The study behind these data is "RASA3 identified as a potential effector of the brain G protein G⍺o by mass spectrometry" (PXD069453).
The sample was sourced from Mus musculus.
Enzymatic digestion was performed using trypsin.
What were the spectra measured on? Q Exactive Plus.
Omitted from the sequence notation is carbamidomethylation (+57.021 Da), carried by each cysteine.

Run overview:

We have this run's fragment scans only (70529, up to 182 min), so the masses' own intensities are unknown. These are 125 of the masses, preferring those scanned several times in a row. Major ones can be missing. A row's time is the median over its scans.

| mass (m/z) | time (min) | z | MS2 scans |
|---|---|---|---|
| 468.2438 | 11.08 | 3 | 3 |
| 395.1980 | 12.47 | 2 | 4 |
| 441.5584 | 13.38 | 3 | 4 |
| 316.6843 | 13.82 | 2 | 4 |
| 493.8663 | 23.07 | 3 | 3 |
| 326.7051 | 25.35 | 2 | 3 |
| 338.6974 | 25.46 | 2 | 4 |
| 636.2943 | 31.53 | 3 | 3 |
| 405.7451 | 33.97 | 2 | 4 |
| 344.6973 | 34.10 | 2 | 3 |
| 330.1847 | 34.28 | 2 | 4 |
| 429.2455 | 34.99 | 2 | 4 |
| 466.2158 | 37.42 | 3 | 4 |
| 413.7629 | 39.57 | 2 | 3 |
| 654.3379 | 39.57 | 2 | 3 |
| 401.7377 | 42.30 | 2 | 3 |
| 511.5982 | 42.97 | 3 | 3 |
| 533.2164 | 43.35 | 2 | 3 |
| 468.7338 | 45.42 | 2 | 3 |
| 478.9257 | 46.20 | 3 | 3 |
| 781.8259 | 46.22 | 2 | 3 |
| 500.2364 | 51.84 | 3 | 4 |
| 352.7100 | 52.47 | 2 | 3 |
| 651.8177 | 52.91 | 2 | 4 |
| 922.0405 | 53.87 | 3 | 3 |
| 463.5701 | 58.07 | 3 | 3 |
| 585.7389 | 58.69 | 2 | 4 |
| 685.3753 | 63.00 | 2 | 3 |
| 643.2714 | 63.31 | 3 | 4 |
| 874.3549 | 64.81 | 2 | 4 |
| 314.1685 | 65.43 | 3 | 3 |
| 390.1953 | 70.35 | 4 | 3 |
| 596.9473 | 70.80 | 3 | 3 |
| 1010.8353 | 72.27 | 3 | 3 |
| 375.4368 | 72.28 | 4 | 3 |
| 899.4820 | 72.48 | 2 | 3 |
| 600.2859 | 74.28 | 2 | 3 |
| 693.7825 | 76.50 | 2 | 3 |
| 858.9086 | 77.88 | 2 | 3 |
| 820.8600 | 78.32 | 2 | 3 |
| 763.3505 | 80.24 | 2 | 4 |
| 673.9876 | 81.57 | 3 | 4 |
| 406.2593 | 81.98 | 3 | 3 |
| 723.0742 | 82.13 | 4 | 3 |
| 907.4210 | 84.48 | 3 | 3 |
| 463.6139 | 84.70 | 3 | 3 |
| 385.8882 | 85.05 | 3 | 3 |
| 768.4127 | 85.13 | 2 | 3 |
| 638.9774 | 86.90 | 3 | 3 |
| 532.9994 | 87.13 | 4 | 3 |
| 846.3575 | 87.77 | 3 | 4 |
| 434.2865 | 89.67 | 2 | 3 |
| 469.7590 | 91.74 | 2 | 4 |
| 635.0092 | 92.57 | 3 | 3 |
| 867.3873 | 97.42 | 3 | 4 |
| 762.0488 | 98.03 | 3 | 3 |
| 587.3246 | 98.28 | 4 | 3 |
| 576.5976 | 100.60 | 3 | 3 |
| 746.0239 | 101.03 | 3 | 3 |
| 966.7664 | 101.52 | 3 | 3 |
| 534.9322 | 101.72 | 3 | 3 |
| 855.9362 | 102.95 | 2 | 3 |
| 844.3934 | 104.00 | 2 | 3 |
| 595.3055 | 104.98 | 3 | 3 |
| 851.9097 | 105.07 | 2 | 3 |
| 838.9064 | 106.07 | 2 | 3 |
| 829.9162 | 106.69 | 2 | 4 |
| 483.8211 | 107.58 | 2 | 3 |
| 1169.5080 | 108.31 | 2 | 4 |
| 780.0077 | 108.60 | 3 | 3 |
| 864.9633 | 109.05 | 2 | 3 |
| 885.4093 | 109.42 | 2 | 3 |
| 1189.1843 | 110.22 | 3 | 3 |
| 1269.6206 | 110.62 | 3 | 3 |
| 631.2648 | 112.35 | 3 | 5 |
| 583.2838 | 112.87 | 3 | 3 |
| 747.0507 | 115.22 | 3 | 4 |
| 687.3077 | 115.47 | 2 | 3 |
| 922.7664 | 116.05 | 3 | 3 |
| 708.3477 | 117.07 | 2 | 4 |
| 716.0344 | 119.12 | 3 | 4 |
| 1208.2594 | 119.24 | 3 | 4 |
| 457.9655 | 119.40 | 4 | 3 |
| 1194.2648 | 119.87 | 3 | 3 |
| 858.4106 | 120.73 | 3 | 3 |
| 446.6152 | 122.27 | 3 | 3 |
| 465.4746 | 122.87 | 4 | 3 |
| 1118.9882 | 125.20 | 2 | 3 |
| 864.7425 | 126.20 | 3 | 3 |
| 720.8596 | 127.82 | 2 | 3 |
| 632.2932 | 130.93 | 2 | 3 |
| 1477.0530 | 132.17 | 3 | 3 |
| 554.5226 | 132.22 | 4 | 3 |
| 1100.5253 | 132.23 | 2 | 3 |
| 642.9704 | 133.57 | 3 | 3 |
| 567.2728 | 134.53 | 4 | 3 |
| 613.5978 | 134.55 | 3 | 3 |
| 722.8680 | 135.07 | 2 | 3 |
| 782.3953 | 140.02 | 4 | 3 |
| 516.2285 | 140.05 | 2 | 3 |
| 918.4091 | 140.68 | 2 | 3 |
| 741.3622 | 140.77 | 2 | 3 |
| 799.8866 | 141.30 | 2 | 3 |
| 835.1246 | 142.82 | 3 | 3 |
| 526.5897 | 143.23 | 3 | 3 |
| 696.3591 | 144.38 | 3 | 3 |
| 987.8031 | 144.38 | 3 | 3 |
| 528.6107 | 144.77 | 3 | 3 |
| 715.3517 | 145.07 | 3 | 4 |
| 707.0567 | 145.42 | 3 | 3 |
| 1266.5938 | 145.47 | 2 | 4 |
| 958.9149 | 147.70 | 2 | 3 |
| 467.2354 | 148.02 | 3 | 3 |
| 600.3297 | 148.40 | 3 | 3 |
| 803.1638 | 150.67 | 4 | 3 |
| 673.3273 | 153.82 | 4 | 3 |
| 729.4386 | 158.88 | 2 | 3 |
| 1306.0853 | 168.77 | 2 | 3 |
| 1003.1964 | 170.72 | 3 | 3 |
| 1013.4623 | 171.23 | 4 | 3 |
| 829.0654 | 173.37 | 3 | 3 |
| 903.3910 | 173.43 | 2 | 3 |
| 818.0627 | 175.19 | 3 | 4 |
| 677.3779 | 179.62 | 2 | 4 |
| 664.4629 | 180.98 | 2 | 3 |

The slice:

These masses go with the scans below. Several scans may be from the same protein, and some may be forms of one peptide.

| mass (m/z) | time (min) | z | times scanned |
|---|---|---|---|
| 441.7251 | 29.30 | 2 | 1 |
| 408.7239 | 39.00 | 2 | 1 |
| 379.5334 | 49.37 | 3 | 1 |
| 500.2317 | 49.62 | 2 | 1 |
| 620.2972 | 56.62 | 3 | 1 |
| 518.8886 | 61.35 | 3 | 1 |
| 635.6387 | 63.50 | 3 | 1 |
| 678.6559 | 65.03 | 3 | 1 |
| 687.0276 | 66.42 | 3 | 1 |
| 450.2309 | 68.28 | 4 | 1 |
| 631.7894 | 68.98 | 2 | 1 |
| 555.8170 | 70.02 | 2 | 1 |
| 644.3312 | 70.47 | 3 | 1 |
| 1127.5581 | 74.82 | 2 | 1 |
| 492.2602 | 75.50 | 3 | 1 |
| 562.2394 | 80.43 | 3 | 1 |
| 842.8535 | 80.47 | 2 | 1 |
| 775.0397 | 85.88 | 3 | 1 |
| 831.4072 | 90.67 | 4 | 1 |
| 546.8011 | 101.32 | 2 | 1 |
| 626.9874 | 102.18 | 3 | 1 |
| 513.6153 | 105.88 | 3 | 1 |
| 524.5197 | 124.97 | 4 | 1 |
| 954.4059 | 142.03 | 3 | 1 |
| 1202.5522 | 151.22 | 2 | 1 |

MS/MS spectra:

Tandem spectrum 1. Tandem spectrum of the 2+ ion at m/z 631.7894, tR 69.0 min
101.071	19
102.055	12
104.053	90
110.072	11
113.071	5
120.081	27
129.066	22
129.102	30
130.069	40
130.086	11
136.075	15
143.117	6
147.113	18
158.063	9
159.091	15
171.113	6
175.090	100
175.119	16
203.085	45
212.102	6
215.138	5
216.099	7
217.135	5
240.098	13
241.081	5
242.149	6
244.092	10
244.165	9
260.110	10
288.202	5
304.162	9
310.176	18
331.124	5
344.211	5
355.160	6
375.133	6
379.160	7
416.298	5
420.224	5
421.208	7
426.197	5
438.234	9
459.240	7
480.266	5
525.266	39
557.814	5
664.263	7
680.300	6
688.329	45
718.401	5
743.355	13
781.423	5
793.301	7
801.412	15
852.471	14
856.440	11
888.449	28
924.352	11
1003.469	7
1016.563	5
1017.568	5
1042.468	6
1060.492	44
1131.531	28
Identified fragments: y1 +K 147.113 | y2 +Y 310.176 | y3 +Q 438.234 | y4 +S 525.266 | y5 +Y 688.329 | y6 +L 801.412 | y7 +S 888.449 | y8 +D 1003.469 | y9 +G 1060.492 | y10 +A 1131.531 | b2 +MA 203.085 | b4 +GD 375.133 | y1-H2O 129.102 | y1-NH3 130.086 | y3-H2O 420.224 | y3-NH3 421.208 | a2 175.090 | int AG 129.066 | int SQ 216.099 | int AGD 244.092 | int AGDS 331.124 | int YSQ 379.160 | Q immonium 101.071 | M immonium 104.053 | Y immonium 136.075
Sequence: MAGDSLYSQYK
Conf.: very high, 99%
Protein: a variant or close relative of Actin-binding LIM protein 2 (Ablim2, Q8BL65)

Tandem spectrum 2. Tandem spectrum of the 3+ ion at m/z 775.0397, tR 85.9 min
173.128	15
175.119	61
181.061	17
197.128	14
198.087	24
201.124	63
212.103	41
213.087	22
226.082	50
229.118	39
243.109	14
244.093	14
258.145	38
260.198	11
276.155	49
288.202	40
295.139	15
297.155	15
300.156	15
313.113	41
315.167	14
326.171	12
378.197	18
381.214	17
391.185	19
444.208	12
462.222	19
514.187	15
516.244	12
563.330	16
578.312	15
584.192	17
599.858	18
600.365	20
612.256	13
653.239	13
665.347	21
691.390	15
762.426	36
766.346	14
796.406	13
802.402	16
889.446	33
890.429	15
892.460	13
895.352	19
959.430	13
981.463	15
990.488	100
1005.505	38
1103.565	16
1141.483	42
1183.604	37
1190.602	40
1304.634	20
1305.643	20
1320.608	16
Identified fragments: y4 378.197 | y6 +SI 578.312 | y7 +S 665.347 | y8 +H 802.402 | y9 +S 889.446 | y10 +T 990.488 | y11 +I 1103.565 | y12 +S 1190.602 | y13 +N 1304.634 | y16++ +SSL 796.406 | b2 +QN 243.109 | b2-NH3 226.082 | b3-NH3 313.113 | b5-H2O 514.187 | int SIG 258.145 | int SLN-H2O 297.155 | int SLN 315.167 | y13 isotope 1305.643
Sequence: QNSSDSISSLNSITSHSSIGSSK
Conf.: very high, 99%
Protein: Neuron navigator 1 (Nav1, Q8CH77)

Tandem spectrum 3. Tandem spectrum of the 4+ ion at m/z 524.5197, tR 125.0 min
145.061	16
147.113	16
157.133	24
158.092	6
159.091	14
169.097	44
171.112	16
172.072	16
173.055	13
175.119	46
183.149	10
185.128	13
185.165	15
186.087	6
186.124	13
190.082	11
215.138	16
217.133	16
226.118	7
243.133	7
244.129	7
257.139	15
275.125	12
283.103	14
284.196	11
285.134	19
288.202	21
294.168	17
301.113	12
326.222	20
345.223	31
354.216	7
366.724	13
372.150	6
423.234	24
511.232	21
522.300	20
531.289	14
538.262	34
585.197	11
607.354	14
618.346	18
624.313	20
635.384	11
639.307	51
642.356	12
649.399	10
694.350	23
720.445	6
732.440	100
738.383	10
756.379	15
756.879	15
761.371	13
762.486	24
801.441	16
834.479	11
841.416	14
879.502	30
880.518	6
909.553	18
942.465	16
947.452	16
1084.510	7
Identified fragments: y1 +K 147.113 | y4 +GCF 511.232 | y5 +L 624.313 | y6 +H 761.371 | y7 +W 947.452 | y8 +H 1084.510 | y12++ 756.379 | b2 +N(+0.98)G 173.055 | b3 +Q 301.113 | b4 +A 372.150 | b3-H2O 283.103 | a2 145.061 | W immonium 159.091 | y12++ isotope 756.879
Sequence: N(+0.98)GQALVALDKHWHLGCFK
Conf.: high, 85%
Protein: Actin-binding LIM protein 2 (Ablim2, Q8BL65)

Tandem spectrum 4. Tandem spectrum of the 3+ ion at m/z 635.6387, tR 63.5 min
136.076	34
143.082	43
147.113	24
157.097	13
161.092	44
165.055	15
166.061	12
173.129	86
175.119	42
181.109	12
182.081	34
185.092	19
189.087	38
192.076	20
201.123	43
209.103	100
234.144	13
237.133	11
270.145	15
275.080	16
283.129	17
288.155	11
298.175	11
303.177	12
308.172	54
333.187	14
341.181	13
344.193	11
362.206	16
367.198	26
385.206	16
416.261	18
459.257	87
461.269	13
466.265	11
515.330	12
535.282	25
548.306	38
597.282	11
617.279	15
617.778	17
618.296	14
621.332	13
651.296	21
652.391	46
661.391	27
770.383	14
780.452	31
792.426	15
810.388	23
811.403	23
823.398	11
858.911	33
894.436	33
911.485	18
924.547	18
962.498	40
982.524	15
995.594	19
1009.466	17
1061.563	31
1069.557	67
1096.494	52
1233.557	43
Identified fragments: y1 +Y 182.081 | y2 +T 283.129 | y6 651.296 | y8 +SR 894.436 | y9 +D 1009.466 | y10 +S 1096.494 | y11 +H 1233.557 | y11++ 617.279 | y15++ 810.388 | y16++ +P 858.911 | b2 +ST 189.087 | a2 161.092 | int SLS-H2O 270.145 | int SLS 288.155 | int PSL 298.175 | int PSLS 385.206 | int PSLSVH 621.332 | Y immonium 136.076 | y11++ isotope 617.778
Sequence: STPSLSVHSDSRPPSSTY
Conf.: very high, 99%
Protein: Actin-binding LIM protein 2 (Ablim2, Q8BL65)

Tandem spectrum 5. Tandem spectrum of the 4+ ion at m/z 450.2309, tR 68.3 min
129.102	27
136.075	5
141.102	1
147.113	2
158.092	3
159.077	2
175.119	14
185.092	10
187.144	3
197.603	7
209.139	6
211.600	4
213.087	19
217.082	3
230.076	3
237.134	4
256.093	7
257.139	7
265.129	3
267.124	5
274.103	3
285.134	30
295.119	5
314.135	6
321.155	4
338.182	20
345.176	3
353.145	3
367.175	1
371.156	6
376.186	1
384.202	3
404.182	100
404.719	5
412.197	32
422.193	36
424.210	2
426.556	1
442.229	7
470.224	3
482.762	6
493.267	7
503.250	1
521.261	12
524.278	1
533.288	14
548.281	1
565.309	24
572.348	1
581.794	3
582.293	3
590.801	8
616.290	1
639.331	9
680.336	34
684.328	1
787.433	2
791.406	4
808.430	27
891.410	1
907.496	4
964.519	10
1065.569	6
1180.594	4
Identified fragments: y1 +R 175.119 | y2 +Y 338.182 | y4 +NI 565.309 | y5 +D 680.336 | y6 +K 808.430 | y6++ 404.719 | y7 +V 907.496 | y8 +G 964.519 | y8++ 482.762 | y9 +T 1065.569 | y9++ 533.288 | y10 +D 1180.594 | y10++ 590.801 | y11++ +P 639.331 | y11+++ 426.556 | b2 +HF 285.134 | b3 +H 422.193 | b3++ 211.600 | b4 +V 521.261 | b6++ +PD 367.175 | b8 +TG 891.410 | y1-NH3 158.092 | y2-NH3 321.155 | y4-NH3 548.281 | y6-NH3 791.406 | y9-H2O++ 524.278 | y10-H2O++ 581.794 | y10-NH3++ 582.293 | b2-H2O 267.124 | b3-H2O 404.182 | b4-H2O 503.250 | a2 257.139 | a4 493.267 | int TG 159.077 | int PD-CO 185.092 | int HV-CO 209.139 | int PD 213.087 | int DT 217.082 | int DN 230.076 | int HV 237.134 | int DTG-H2O 256.093 | int DTG 274.103 | int PDT 314.135 | int PDTG 371.156 | int FHV 384.202 | int PDTGV 470.224 | Y immonium 136.075
Sequence: HFHVPDTGVKDNIYR
Conf.: very high, 99%
Protein: Actin-binding LIM protein 2 (Ablim2, Q8BL65)

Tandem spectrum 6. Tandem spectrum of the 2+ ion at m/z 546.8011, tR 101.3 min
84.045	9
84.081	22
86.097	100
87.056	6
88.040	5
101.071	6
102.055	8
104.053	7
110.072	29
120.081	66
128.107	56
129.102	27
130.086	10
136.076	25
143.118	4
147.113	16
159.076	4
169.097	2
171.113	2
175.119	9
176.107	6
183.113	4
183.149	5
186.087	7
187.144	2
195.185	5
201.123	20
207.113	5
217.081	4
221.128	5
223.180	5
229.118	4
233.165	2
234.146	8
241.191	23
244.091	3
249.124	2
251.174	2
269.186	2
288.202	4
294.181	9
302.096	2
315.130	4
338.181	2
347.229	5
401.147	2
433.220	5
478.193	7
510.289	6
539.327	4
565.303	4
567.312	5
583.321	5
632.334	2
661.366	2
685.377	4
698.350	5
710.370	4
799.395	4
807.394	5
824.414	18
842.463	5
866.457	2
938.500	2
Identified fragments: y1 +K 147.113 | y2 +S 234.146 | y3 +I 347.229 | y4 +Y 510.289 | y6 +AE 710.370 | y7 +N 824.414 | b2 +(+42.01)-LL 269.186 | y1-H2O 129.102 | y1-NH3 130.086 | y7-NH3 807.394 | b2-H2O 251.174 | b5-H2O 565.303 | a1 128.107 | a2 241.191 | int IS-H2O 183.113 | int NA 186.087 | int IS 201.123 | int NAE 315.130 | int NAEY 478.193 | E-H2O immonium 84.045 | K-NH3 immonium 84.081 | L/I immonium 86.097 | N immonium 87.056 | E immonium 102.055 | Y immonium 136.076
Sequence: (+42.01)-LLNAEYISK
Conf.: high, 85%
Protein: Actin-binding LIM protein 2 (Ablim2, Q8BL65)

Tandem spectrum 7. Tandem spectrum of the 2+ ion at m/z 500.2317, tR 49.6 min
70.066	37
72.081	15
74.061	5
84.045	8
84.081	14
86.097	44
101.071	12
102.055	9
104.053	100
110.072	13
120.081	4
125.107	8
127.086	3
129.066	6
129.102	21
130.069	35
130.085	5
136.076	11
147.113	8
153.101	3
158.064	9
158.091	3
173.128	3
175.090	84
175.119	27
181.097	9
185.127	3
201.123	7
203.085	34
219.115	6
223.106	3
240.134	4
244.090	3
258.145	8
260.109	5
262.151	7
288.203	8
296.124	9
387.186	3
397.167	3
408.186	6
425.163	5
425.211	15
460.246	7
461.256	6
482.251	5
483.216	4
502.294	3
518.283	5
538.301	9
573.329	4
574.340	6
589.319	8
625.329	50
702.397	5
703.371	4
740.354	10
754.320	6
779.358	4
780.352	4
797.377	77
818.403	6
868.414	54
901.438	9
Identified fragments: y1 +R 175.119 | y2 +S 262.151 | y3 +Y 425.211 | y4 +L 538.301 | y5 +S 625.329 | y6 +D 740.354 | y7 +G 797.377 | y8 +A 868.414 | b2 +MA 203.085 | b3 +G 260.109 | y1-NH3 158.091 | y3-NH3 408.186 | y7-NH3 780.352 | a2 175.090 | int AG-CO 101.071 | int AG 129.066 | int SL-CO 173.128 | int SL 201.123 | int AGD 244.090 | L/I immonium 86.097 | M immonium 104.053 | Y immonium 136.076
Sequence: MAGDSLYSR
Conf.: very high, 99%
Protein: Actin-binding LIM protein 2 (Ablim2, Q8BL65)

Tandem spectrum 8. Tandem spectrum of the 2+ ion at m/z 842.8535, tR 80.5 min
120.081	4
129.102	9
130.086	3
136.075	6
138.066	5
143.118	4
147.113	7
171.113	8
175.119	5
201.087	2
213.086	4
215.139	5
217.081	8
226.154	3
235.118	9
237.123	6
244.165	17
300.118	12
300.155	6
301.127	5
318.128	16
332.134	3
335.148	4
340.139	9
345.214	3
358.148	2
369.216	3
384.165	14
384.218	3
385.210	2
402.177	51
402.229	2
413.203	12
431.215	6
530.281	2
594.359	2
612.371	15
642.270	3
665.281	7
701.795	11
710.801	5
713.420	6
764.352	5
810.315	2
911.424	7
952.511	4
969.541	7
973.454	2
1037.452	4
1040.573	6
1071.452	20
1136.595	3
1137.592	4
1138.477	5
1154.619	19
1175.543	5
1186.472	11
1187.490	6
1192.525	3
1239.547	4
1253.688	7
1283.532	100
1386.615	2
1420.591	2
Identified fragments: y1 +R 175.119 | y2 +C 335.148 | y5 +CAV 665.281 | y6 +V 764.352 | y7 +F 911.424 | y8 +C 1071.452 | y9 +D 1186.472 | y10 +P 1283.532 | y10++ 642.270 | y11 +H 1420.591 | y11++ 710.801 | b3 +TYH 402.177 | y11-H2O++ 701.795 | b3-H2O 384.165 | a2 237.123 | int PD 213.086 | int HP 235.118 | int YH 301.127 | F immonium 120.081 | Y immonium 136.075
Sequence: TYHPDCFVCAVCR
Conf.: very high, 99%
Protein: Actin-binding LIM protein 2 (Ablim2, Q8BL65)
Probable second peptide in the scan: VAEFTTNLM(+15.99)EEEEK (2+, m/z 843.38): y1 147.113 | b2 171.113 | b3 300.155 | y6 810.315 | y10 1239.547 | y11 1386.615

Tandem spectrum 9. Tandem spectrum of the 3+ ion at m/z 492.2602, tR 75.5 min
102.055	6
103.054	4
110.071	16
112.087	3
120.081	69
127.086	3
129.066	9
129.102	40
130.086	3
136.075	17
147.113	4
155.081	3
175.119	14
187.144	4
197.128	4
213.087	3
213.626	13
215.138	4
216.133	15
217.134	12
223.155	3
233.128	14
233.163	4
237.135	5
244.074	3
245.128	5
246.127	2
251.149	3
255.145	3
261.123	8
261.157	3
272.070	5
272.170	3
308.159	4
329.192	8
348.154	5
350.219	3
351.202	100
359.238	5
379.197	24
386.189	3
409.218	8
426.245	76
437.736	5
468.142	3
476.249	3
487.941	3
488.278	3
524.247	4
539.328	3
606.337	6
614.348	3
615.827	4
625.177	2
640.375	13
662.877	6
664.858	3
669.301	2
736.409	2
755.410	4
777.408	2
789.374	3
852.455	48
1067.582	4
Identified fragments: y1 +R 175.119 | y2 +P 272.170 | y3 +G 329.192 | y4 +P 426.245 | y4++ 213.626 | y5 +L 539.328 | y6 +T 640.375 | y7 +D 755.410 | y8 +P 852.455 | y10 +SK 1067.582 | y11++ +Y 615.827 | b2 +FP 245.128 | y2-NH3 255.145 | y4-NH3 409.218 | a2 217.134 | int PG-CO 127.086 | int PG 155.081 | int TL-CO 187.144 | int TL-H2O 197.128 | int PD 213.087 | int TL 215.138 | int SK 216.133 | int PY-CO 233.128 | int PY 261.123 | int PYS 348.154 | int YSK 379.197 | int PYSK 476.249 | R-NH3 immonium 112.087 | F immonium 120.081 | Y immonium 136.075
Sequence: FPYSKPDTLPGPR
Conf.: very high, 99%
Protein: Actin-binding LIM protein 2 (Ablim2, Q8BL65)

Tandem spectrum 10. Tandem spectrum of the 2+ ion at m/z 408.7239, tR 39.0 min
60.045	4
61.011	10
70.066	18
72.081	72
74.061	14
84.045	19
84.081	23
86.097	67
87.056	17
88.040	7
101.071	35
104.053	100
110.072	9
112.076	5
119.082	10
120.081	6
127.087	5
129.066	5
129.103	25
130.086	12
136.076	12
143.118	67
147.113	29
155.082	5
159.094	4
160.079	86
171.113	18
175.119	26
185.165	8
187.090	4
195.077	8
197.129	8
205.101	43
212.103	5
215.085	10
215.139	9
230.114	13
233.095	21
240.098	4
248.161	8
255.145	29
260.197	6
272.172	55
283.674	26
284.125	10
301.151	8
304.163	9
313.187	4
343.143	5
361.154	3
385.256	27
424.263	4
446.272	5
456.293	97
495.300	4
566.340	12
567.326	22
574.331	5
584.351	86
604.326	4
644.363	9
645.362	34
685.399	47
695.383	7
Identified fragments: y1 +R 175.119 | y2 +P 272.172 | y3 +L 385.256 | y4 +A 456.293 | y5 +Q 584.351 | y6 +T 685.399 | b2 +MT 233.095 | b3 +Q 361.154 | y2-NH3 255.145 | y5-NH3 567.326 | b2-H2O 215.085 | b3-H2O 343.143 | a2 205.101 | int TQ-H2O 212.103 | int TQ 230.114 | int TQA 301.151 | int QAL 313.187 | P immonium 70.066 | T immonium 74.061 | Q-NH3 immonium 84.045 | L/I immonium 86.097 | Q immonium 101.071 | M immonium 104.053
Sequence: MTQALPR
Conf.: very high, 99%
Protein: Synapsin-1 (Syn1, O88935)

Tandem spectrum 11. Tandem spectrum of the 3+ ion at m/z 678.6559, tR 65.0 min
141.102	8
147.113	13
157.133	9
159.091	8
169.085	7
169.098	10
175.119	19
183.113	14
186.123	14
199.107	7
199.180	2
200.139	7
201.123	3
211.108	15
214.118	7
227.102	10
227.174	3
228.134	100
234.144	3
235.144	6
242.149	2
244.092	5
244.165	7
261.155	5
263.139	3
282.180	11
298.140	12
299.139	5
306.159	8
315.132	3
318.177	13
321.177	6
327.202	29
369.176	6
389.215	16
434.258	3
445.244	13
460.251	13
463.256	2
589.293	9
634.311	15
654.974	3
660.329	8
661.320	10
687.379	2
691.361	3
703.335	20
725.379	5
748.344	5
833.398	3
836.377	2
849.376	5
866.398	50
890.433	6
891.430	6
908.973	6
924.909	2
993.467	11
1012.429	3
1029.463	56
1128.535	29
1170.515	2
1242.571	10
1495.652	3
Identified fragments: y1 +K 147.113 | y2 +S 234.144 | y3 +S 321.177 | y4 +L 434.258 | y9 993.467 | y14 1495.652 | y14++ 748.344 | y16++ +AV 833.398 | y19+++ +PEA 654.974 | b2 +AP 169.098 | b3 +E 298.140 | b4 +A 369.176 | b12 1128.535 | y18-NH3++ 924.909 | a2 141.102
Sequence: APEAAVSDDGKSDDELLSSK
Conf.: very high, 99%
Protein: Neuron navigator 1 (Nav1, Q8CH77)

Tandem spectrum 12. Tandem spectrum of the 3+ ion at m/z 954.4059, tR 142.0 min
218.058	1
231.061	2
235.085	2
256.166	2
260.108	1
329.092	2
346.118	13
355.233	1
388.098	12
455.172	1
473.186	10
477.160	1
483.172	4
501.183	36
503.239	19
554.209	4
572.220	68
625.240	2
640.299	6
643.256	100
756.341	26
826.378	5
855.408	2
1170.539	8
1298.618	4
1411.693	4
Identified fragments: y4 503.239 | y5 +H 640.299 | y6 +W 826.378 | y10 1170.539 | y11 +Q 1298.618 | y12 +L 1411.693 | b2 +CG 218.058 | b3 +Q 346.118 | b4 +M 477.160 | b3-NH3 329.092
Sequence: CGQMFSEGEEMYLQGSSIWHPACR picked at isotope +1
Conf.: high, 90%
Protein: Actin-binding LIM protein 2 (Ablim2, Q8BL65)

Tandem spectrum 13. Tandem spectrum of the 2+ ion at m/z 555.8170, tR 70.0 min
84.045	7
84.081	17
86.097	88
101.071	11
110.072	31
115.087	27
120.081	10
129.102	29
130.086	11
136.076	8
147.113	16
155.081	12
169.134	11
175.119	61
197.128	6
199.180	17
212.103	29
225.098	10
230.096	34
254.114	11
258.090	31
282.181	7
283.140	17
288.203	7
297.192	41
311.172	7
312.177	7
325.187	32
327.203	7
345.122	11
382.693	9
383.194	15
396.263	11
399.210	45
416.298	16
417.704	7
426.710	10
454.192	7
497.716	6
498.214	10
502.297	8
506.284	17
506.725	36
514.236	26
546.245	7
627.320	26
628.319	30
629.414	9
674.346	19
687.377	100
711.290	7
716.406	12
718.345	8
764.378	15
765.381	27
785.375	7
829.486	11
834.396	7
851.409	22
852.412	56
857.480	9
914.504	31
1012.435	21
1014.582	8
Identified fragments: y1 +R 175.119 | y2 +L 288.203 | y6 687.377 | y8 +GL 857.480 | y9 +G 914.504 | y10++ +P 506.284 | b2 +VP 197.128 | b4 +GG 311.172 | a2 169.134 | int PGG 212.103 | int PGGL 325.187 | L/I immonium 86.097
Sequence: VPGGLPTSNLR
Conf.: very high, 99%
Protein: Neuron navigator 1 (Nav1, Q8CH77)

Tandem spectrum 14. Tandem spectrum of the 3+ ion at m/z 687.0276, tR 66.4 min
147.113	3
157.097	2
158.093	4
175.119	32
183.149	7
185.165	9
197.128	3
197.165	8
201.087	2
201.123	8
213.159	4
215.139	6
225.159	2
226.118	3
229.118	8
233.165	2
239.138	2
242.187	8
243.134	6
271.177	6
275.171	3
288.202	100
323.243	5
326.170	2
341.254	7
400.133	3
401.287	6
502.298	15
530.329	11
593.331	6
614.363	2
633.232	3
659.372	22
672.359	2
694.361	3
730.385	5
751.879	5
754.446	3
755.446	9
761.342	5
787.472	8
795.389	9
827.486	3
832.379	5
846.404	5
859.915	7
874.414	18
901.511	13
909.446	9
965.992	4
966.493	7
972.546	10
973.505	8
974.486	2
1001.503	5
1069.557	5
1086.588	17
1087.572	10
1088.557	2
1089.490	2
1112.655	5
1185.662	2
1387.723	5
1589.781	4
Identified fragments: y1 +R 175.119 | y2 +L 288.202 | y3 +L 401.287 | y4 +E 530.329 | y5 +E 659.372 | y6 +K 787.472 | y7 +N 901.511 | y8 +A 972.546 | y9 +N 1086.588 | y10 +V 1185.662 | y10++ 593.331 | y12 +SD 1387.723 | y12++ 694.361 | y13++ +D 751.879 | y14 +S 1589.781 | y14++ 795.389 | y15++ +E 859.915 | y16++ +V 909.446 | y17++ +L 965.992 | b2 +KL 242.187 | b3 +V 341.254 | b6 +ESD 672.359 | b8 +SD 874.414 | y1-NH3 158.093 | y2-NH3 271.177 | y9-NH3 1069.557 | b2-NH3 225.159 | b3-H2O 323.243 | int LV-CO 185.165 | int VE-CO 201.123 | int LV 213.159 | int EL-CO 215.139 | int VE 229.118 | int EL 243.134 | y17++ isotope 966.493
Sequence: KLVESDSDVNANKEELLR
Conf.: very high, 99%
Protein: Neuron navigator 1 (Nav1, Q8CH77)

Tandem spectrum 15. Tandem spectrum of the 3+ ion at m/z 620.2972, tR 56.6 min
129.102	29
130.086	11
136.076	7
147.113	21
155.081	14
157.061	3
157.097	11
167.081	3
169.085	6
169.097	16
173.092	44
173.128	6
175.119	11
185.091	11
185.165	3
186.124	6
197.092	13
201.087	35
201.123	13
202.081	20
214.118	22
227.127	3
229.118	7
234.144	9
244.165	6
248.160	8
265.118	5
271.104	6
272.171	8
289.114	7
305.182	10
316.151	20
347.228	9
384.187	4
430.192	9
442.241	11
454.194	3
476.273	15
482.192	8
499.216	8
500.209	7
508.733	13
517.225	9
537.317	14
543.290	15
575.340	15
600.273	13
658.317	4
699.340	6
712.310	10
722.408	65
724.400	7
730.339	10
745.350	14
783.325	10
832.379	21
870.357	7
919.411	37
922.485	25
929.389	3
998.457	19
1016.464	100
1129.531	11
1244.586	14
Identified fragments: y1 +K 147.113 | y2 +S 234.144 | y3 +A 305.182 | y4 +H 442.241 | y5 +T 543.290 | y6 +D 658.317 | y7 +S 745.350 | y8 +S 832.379 | y9 +S 919.411 | y10 +P 1016.464 | y10++ 508.733 | y12 +DL 1244.586 | b2 +VN 214.118 | b7 730.339 | y1-H2O 129.102 | y1-NH3 130.086 | y10-H2O 998.457 | b2-NH3 197.092 | a2 186.124 | int SNS-H2O 271.104 | int SNS 289.114 | int SLD 316.151 | int NSLD 430.192
Sequence: VNSNSLDLPSSSDTHASK
Conf.: very high, 99%
Protein: Neuron navigator 1 (Nav1, Q8CH77)

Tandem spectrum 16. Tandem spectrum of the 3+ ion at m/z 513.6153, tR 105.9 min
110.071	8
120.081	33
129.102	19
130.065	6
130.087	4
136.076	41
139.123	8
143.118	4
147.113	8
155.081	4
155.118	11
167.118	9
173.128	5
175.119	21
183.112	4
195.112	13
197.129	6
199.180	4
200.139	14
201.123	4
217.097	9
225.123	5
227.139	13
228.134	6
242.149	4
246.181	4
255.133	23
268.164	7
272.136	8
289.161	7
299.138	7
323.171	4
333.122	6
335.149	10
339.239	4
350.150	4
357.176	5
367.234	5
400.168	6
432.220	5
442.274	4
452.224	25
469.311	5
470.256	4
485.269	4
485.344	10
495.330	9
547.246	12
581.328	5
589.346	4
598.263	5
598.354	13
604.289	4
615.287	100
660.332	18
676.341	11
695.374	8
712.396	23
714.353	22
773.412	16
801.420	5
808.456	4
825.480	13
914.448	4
Identified fragments: y1 +R 175.119 | y2 +N 289.161 | y3 +Y 452.224 | y4 +Y 615.287 | y5 +V 714.353 | b2 +NL 228.134 | b4 +KL 469.311 | b5 +E 598.354 | b6 +N 712.396 | b7 +L 825.480 | y2-NH3 272.136 | y4-NH3 598.263 | b5-NH3 581.328 | b6-NH3 695.374 | b7-NH3 808.456 | a2 200.139 | int LEN 357.176 | int LENL 470.256 | int KLEN 485.269 | Y immonium 136.076
Sequence: NLKLENLVYYNR
Conf.: very high, 99%
Protein: CaM kinase-like vesicle-associated protein (Camkv, Q3UHL1)

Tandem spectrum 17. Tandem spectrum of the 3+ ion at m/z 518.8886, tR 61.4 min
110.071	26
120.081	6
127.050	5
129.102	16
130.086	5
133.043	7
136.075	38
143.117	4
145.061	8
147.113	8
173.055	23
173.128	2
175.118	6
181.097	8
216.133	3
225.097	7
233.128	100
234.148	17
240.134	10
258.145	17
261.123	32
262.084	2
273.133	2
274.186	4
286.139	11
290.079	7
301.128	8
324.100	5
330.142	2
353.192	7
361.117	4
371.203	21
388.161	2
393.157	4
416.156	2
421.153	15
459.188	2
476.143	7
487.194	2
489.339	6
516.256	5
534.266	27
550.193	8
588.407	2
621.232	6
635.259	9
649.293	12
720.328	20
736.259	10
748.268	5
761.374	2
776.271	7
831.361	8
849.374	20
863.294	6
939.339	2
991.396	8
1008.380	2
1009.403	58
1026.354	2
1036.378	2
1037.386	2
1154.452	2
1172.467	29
Identified fragments: y1 +K 147.113 | y2 +S 234.148 | y3 +H 371.203 | y4 +Y 534.266 | y5 +D 649.293 | y6 +A 720.328 | y7 +E 849.374 | y8 +C 1009.403 | y9 +Y 1172.467 | y10++ +P 635.259 | b2 +DG 173.055 | b3 +L 286.139 | y1-H2O 129.102 | y1-NH3 130.086 | y2-H2O 216.133 | y3-H2O 353.192 | y4-H2O 516.256 | y7-H2O 831.361 | y8-H2O 991.396 | y9-H2O 1154.452 | a2 145.061 | a3 258.145 | int HS 225.097 | int PY-CO 233.128 | int PY 261.123 | int CE-CO 262.084 | int YH-CO 273.133 | int CE 290.079 | int YH 301.128 | int YC 324.100 | int CEA 361.117 | int YHS 388.161 | int DYH 416.156 | int PYC 421.153 | int CEAD 476.143 | int ADYH 487.194 | int PYCE 550.193 | int PYCEA 621.232 | int PYCEAD 736.259 | H immonium 110.071 | C(cam) immonium 133.043 | Y immonium 136.075
Sequence: DGLPYCEADYHSK
Conf.: very high, 99%
Protein: Actin-binding LIM protein 2 (Ablim2, Q8BL65)

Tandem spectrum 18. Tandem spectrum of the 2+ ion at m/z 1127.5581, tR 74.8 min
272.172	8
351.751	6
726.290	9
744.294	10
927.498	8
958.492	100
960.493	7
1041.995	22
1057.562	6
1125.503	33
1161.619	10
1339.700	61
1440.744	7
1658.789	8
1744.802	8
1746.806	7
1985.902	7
Identified fragments: y2 +PR 272.172 | y10 958.492 | y11 +V 1057.562 | y14 +PGQ 1339.700 | y15 +T 1440.744 | y18 +SGC 1744.802 | y21 +GPS 1985.902 | y22++ +P 1041.995
Sequence: VAPGPSSGCTPGQVPGSSALSSPR picked at isotope +1
Conf.: high, 90%
Protein: Neuron navigator 1 (Nav1, Q8CH77)

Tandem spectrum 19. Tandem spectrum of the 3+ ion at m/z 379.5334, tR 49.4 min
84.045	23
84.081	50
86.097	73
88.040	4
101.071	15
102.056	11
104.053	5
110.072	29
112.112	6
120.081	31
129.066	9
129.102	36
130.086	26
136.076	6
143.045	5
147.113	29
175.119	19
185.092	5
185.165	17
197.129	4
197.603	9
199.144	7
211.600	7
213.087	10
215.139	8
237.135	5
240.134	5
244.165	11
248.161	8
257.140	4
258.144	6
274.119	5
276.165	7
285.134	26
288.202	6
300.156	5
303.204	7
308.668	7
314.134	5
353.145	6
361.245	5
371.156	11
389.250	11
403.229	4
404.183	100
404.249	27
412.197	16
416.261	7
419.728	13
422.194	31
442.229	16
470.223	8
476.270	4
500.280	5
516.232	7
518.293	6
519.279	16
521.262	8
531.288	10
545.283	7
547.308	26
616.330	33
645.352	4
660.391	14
Compared with scan 5, this peptide measures about 661.32 Da lighter. Recurring here: scan 5's b2, b3, b3++ and b4. Moved by the same mass, divided by the ion's charge: scan 5's y6 to 147.113 (y1 here), y8 to 303.204 (y3 here), y9 to 404.249 (y4 here), y10 to 519.279 (y5 here), y11++ to 308.668 (y6++ here).
Identified fragments: y1 +K 147.113 | y3 +GV 303.204 | y4 +T 404.249 | y5 +D 519.279 | y6 +P 616.330 | y6++ 308.668 | b2 +HF 285.134 | b3 +H 422.194 | b3++ 211.600 | b4 +V 521.262 | y1-H2O 129.102 | y1-NH3 130.086 | y6-NH3++ 300.156 | b3-H2O 404.183 | a2 257.140 | int PD-CO 185.092 | int VP 197.129 | int PD 213.087 | int HV 237.135 | int TGV-H2O 240.134 | int TGV 258.144 | int PDT 314.134 | int PDTG 371.156 | int PDTGV 470.223 | K-NH3 immonium 84.081 | D immonium 88.040 | H immonium 110.072 | F immonium 120.081
Sequence: HFHVPDTGVK
Conf.: very high, 99%
Protein: Actin-binding LIM protein 2 (Ablim2, Q8BL65)

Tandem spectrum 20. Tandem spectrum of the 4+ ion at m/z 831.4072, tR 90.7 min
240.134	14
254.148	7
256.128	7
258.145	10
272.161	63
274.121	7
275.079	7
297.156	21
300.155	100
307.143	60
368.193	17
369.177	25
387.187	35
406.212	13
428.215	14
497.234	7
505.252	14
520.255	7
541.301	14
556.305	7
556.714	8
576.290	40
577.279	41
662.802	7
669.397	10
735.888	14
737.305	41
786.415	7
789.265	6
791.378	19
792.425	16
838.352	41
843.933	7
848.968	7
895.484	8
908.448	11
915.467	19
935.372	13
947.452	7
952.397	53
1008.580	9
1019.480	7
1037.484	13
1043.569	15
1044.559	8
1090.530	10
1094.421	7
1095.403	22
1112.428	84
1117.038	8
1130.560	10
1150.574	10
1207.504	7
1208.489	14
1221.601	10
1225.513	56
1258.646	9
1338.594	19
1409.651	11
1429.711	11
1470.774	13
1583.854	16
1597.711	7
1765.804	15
Identified fragments: y2 +CK 307.143 | y3 +V 406.212 | y4 +N 520.255 | y5 +G 577.279 | y6 +C 737.305 | y7 +T 838.352 | y8 +N 952.397 | y9 +C 1112.428 | y9++ 556.714 | y10 +L 1225.513 | y11 +I 1338.594 | y14 +STA 1597.711 | y16 +PA 1765.804 | y17++ +K 947.452 | y20++ +PLE 1117.038 | b3 +(+42.01)-SAV 300.155 | b4 +S 387.187 | b11 1090.530 | b14 +PLE 1429.711 | y8-NH3 935.372 | y9-H2O 1094.421 | y9-NH3 1095.403 | y10-H2O 1207.504 | y10-NH3 1208.489 | b4-H2O 369.177 | b5-H2O 497.234 | a3 272.161 | int EK-H2O 240.134 | int PAS 256.128 | int EK 258.145 | int LC 274.121 | int CN 275.079 | int PQA 297.156 | int PQAA 368.193 | int PASTA 428.215 | int PQAAH 505.252 | int PASTAI 541.301 | int PQAAHA 576.290
Sequence: (+42.01)-SAVSQPQAAHAPLEKPASTAILCNTCGNVCK
Conf.: very high, 99%
Protein: Actin-binding LIM protein 2 (Ablim2, Q8BL65)

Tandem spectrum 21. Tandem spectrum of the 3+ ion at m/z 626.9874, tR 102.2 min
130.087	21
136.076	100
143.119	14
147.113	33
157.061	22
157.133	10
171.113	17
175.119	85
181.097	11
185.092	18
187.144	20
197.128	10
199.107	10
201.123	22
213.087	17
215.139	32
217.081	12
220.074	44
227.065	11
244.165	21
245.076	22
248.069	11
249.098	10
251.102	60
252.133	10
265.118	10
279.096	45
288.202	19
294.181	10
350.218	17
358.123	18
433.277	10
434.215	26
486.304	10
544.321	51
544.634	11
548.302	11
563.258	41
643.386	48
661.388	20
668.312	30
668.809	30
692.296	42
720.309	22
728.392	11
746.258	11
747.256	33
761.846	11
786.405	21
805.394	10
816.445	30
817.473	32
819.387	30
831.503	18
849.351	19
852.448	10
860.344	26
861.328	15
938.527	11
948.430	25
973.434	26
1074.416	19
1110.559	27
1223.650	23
Identified fragments: y1 +R 175.119 | y2 +L 288.202 | y5 +AQG 544.321 | y6 +V 643.386 | y9 +SAH 938.527 | y11 +GN(+0.98) 1110.559 | y12 +L 1223.650 | y16++ 816.445 | y16+++ 544.634 | b2 +CS 248.069 | b13++ 668.312 | a2 220.074 | b13++ isotope 668.809
Sequence: CSPPTLLGN(+0.98)SAHVAQGLR
Conf.: moderate, 80%
Protein: Actin-binding LIM protein 2 (Ablim2, Q8BL65), if the peptide is right

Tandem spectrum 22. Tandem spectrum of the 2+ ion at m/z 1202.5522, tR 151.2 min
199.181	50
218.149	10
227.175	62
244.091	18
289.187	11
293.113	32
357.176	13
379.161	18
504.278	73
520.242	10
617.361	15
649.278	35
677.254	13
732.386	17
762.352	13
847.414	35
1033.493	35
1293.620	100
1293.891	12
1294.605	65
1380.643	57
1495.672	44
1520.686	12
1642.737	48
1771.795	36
Identified fragments: y2 +AK 218.149 | y3 +A 289.187 | y5 +SQ 504.278 | y6 +I 617.361 | y7 +D 732.386 | y8 +D 847.414 | y9 +W 1033.493 | y11 +PY 1293.620 | y12 +S 1380.643 | y13 +D 1495.672 | y14 +F 1642.737 | y15 +E 1771.795 | b2 +IL 227.175 | a2 199.181 | int AGD 244.091 | int YE 293.113 | int LAGD 357.176 | int PYWDD 677.254
Sequence: ILAGDYEFDSPYWDDISQAAK
Conf.: very high, 99%
Protein: CaM kinase-like vesicle-associated protein (Camkv, Q3UHL1)

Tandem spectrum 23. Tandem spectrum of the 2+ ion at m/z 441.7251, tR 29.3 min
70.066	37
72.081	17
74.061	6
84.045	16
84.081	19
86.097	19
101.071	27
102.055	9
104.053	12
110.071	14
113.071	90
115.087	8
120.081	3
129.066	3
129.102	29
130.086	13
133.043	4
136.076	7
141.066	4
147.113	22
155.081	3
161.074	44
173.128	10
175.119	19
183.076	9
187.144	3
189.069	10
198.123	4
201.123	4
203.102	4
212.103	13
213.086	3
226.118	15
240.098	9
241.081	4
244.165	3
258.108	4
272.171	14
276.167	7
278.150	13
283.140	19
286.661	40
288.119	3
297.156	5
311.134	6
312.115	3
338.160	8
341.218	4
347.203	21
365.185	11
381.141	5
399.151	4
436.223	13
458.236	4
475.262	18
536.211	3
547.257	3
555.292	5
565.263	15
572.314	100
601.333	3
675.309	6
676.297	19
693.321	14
Identified fragments: y1 +R 175.119 | y2 +T 276.167 | y3 +A 347.203 | y4 +Q 475.262 | y5 +P 572.314 | y5++ 286.661 | b2 +(-17.03)-QA 183.076 | b3 +G 240.098 | b4 +A 311.134 | y4-NH3 458.236 | y5-NH3 555.292 | y5-NH3++ 278.150 | a1 84.045 | a2 155.081 | a3 212.103 | a4 283.140 | int GAP 226.118 | int APQ 297.156 | P immonium 70.066 | T immonium 74.061 | Q immonium 101.071
Sequence: (-17.03)-QAGAPQATR
Conf.: very high, 99%
Protein: Synapsin-1 (Syn1, O88935)

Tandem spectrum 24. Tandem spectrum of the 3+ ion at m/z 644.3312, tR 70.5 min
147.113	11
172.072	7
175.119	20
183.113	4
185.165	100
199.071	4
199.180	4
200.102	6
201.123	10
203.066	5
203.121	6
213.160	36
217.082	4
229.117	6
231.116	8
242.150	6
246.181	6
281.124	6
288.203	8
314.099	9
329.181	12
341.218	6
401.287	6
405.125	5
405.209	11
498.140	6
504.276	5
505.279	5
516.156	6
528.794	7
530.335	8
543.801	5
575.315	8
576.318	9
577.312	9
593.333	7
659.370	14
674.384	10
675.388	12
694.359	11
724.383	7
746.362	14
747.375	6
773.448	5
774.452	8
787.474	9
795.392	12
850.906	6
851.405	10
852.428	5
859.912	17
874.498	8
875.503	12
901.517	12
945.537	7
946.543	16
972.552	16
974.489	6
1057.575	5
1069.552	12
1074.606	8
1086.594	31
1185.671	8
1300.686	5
Against scan 14, this peptide measures about 128.09 Da lighter. The peaks in common include that scan's y7, y8, y9, y10, y10++, y12++, y14++ and y15++. Moved by the same mass: scan 14's b3 to 213.160 (b2 here).
Identified fragments: y1 +R 175.119 | y2 +L 288.203 | y3 +L 401.287 | y4 +E 530.335 | y5 +E 659.370 | y6 +K 787.474 | y7 +N 901.517 | y8 +A 972.552 | y9 +N 1086.594 | y9++ 543.801 | y10 +V 1185.671 | y10++ 593.333 | y11 +D 1300.686 | y12++ +S 694.359 | y14++ +SD 795.392 | y15++ +E 859.912 | b2 +LV 213.160 | y9-NH3 1069.552 | y15-H2O++ 850.906 | y15-NH3++ 851.405 | a2 185.165 | int ES-H2O 199.071 | int VE-CO 201.123 | int SD 203.066 | int ES 217.082 | int VE 229.117 | int SDSD 405.125
Sequence: LVESDSDVNANKEELLR
Conf.: very high, 99%
Protein: Neuron navigator 1 (Nav1, Q8CH77)

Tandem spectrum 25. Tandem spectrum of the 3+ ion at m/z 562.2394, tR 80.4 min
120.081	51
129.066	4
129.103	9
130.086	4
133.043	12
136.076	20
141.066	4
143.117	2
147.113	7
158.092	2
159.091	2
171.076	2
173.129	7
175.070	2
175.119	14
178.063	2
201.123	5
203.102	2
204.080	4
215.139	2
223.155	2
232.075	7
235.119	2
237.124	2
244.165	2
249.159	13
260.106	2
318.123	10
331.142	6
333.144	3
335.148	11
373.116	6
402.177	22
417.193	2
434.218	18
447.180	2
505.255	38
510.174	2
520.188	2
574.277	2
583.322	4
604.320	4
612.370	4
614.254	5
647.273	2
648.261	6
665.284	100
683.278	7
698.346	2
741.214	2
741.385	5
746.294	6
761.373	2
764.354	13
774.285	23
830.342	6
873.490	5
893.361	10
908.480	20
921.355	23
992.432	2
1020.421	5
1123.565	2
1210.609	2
Same neutral mass as scan 8, in a different charge state and at about the same time. Recurring here: that scan's b3, y1, y2, y5 and y6.
Identified fragments: y1 +R 175.119 | y2 +C 335.148 | y3 +V 434.218 | y4 +A 505.255 | y5 +C 665.284 | y5++ 333.144 | y6 +V 764.354 | b3 +TYH 402.177 | b5 +PD 614.254 | b6 +C 774.285 | b7 +F 921.355 | b8 +V 1020.421 | y1-NH3 158.092 | y2-NH3 318.123 | y3-NH3 417.193 | y5-NH3 648.261 | a2 237.124 | a6 746.294 | a7 893.361 | a8 992.432 | int CA-CO 204.080 | int CA 232.075 | int HP 235.119 | int VC 260.106 | int VCA 331.142 | int PDC 373.116 | int HPDC 510.174 | int PDCF 520.188 | F immonium 120.081 | C(cam) immonium 133.043 | Y immonium 136.076
Sequence: TYHPDCFVCAVCR
Conf.: very high, 99%
Protein: Actin-binding LIM protein 2 (Ablim2, Q8BL65)
Probable second peptide in the scan: IYSLSSQPIDHEGIK (3+, m/z 562.96): y1 147.113 | y5 583.322 | y6 698.346 | y8 908.480 | y10 1123.565 | y11 1210.609

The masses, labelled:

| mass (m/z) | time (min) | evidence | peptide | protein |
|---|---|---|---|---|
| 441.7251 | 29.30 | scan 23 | (-17.03)-QAGAPQATR | Syn1 |
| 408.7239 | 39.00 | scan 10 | MTQALPR | Syn1 |
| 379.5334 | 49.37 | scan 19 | HFHVPDTGVK | Ablim2 |
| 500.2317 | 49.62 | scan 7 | MAGDSLYSR | Ablim2 |
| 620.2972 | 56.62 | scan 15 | VNSNSLDLPSSSDTHASK | Nav1 |
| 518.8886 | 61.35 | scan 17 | DGLPYCEADYHSK | Ablim2 |
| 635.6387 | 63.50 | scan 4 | STPSLSVHSDSRPPSSTY | Ablim2 |
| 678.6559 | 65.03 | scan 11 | APEAAVSDDGKSDDELLSSK | Nav1 |
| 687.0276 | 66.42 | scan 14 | KLVESDSDVNANKEELLR | Nav1 |
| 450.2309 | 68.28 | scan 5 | HFHVPDTGVKDNIYR | Ablim2 |
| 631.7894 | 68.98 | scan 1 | MAGDSLYSQYK | a variant or close relative of Ablim2 |
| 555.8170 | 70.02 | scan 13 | VPGGLPTSNLR | Nav1 |
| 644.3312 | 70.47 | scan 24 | LVESDSDVNANKEELLR | Nav1 |
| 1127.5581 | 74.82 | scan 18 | VAPGPSSGCTPGQVPGSSALSSPR picked at isotope +1 | Nav1 |
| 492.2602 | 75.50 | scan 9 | FPYSKPDTLPGPR | Ablim2 |
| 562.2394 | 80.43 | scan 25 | TYHPDCFVCAVCR | Ablim2 |
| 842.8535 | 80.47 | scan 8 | TYHPDCFVCAVCR | Ablim2 |
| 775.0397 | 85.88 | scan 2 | QNSSDSISSLNSITSHSSIGSSK | Nav1 |
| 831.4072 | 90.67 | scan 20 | (+42.01)-SAVSQPQAAHAPLEKPASTAILCNTCGNVCK | Ablim2 |
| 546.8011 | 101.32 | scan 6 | (+42.01)-LLNAEYISK | Ablim2 |
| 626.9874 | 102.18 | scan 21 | CSPPTLLGN(+0.98)SAHVAQGLR (uncertain) | Ablim2, if the peptide is right |
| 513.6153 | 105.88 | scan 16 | NLKLENLVYYNR | Camkv |
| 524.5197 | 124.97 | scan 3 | N(+0.98)GQALVALDKHWHLGCFK | Ablim2 |
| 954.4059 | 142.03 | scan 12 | CGQMFSEGEEMYLQGSSIWHPACR picked at isotope +1 | Ablim2 |
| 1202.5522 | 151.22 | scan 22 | ILAGDYEFDSPYWDDISQAAK | Camkv |

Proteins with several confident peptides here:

- Scans 1, 3, 4, 5, 6, 7, 8, 9, 12, 17, 19, 20 and 25: 12 peptides of Actin-binding LIM protein 2 (Ablim2, Q8BL65) or of its close relatives. Scan 21 may belong here too.
- Scans 2, 11, 13, 14, 15, 18 and 24: 7 peptides of Neuron navigator 1 (Nav1, Q8CH77). These scans cover residues 79-89, 191-210, 806-823, 1177-1199, 1359-1382 and 1695-1712 of its 1875 residues.
- Scans 10 and 23: 2 peptides of Synapsin-1 (Syn1, O88935). These scans cover residues 414-420 and 557-565 of its 706 residues.
- Scans 16 and 22: 2 peptides of CaM kinase-like vesicle-associated protein (Camkv, Q3UHL1). These scans cover residues 145-156 and 240-260 of its 512 residues.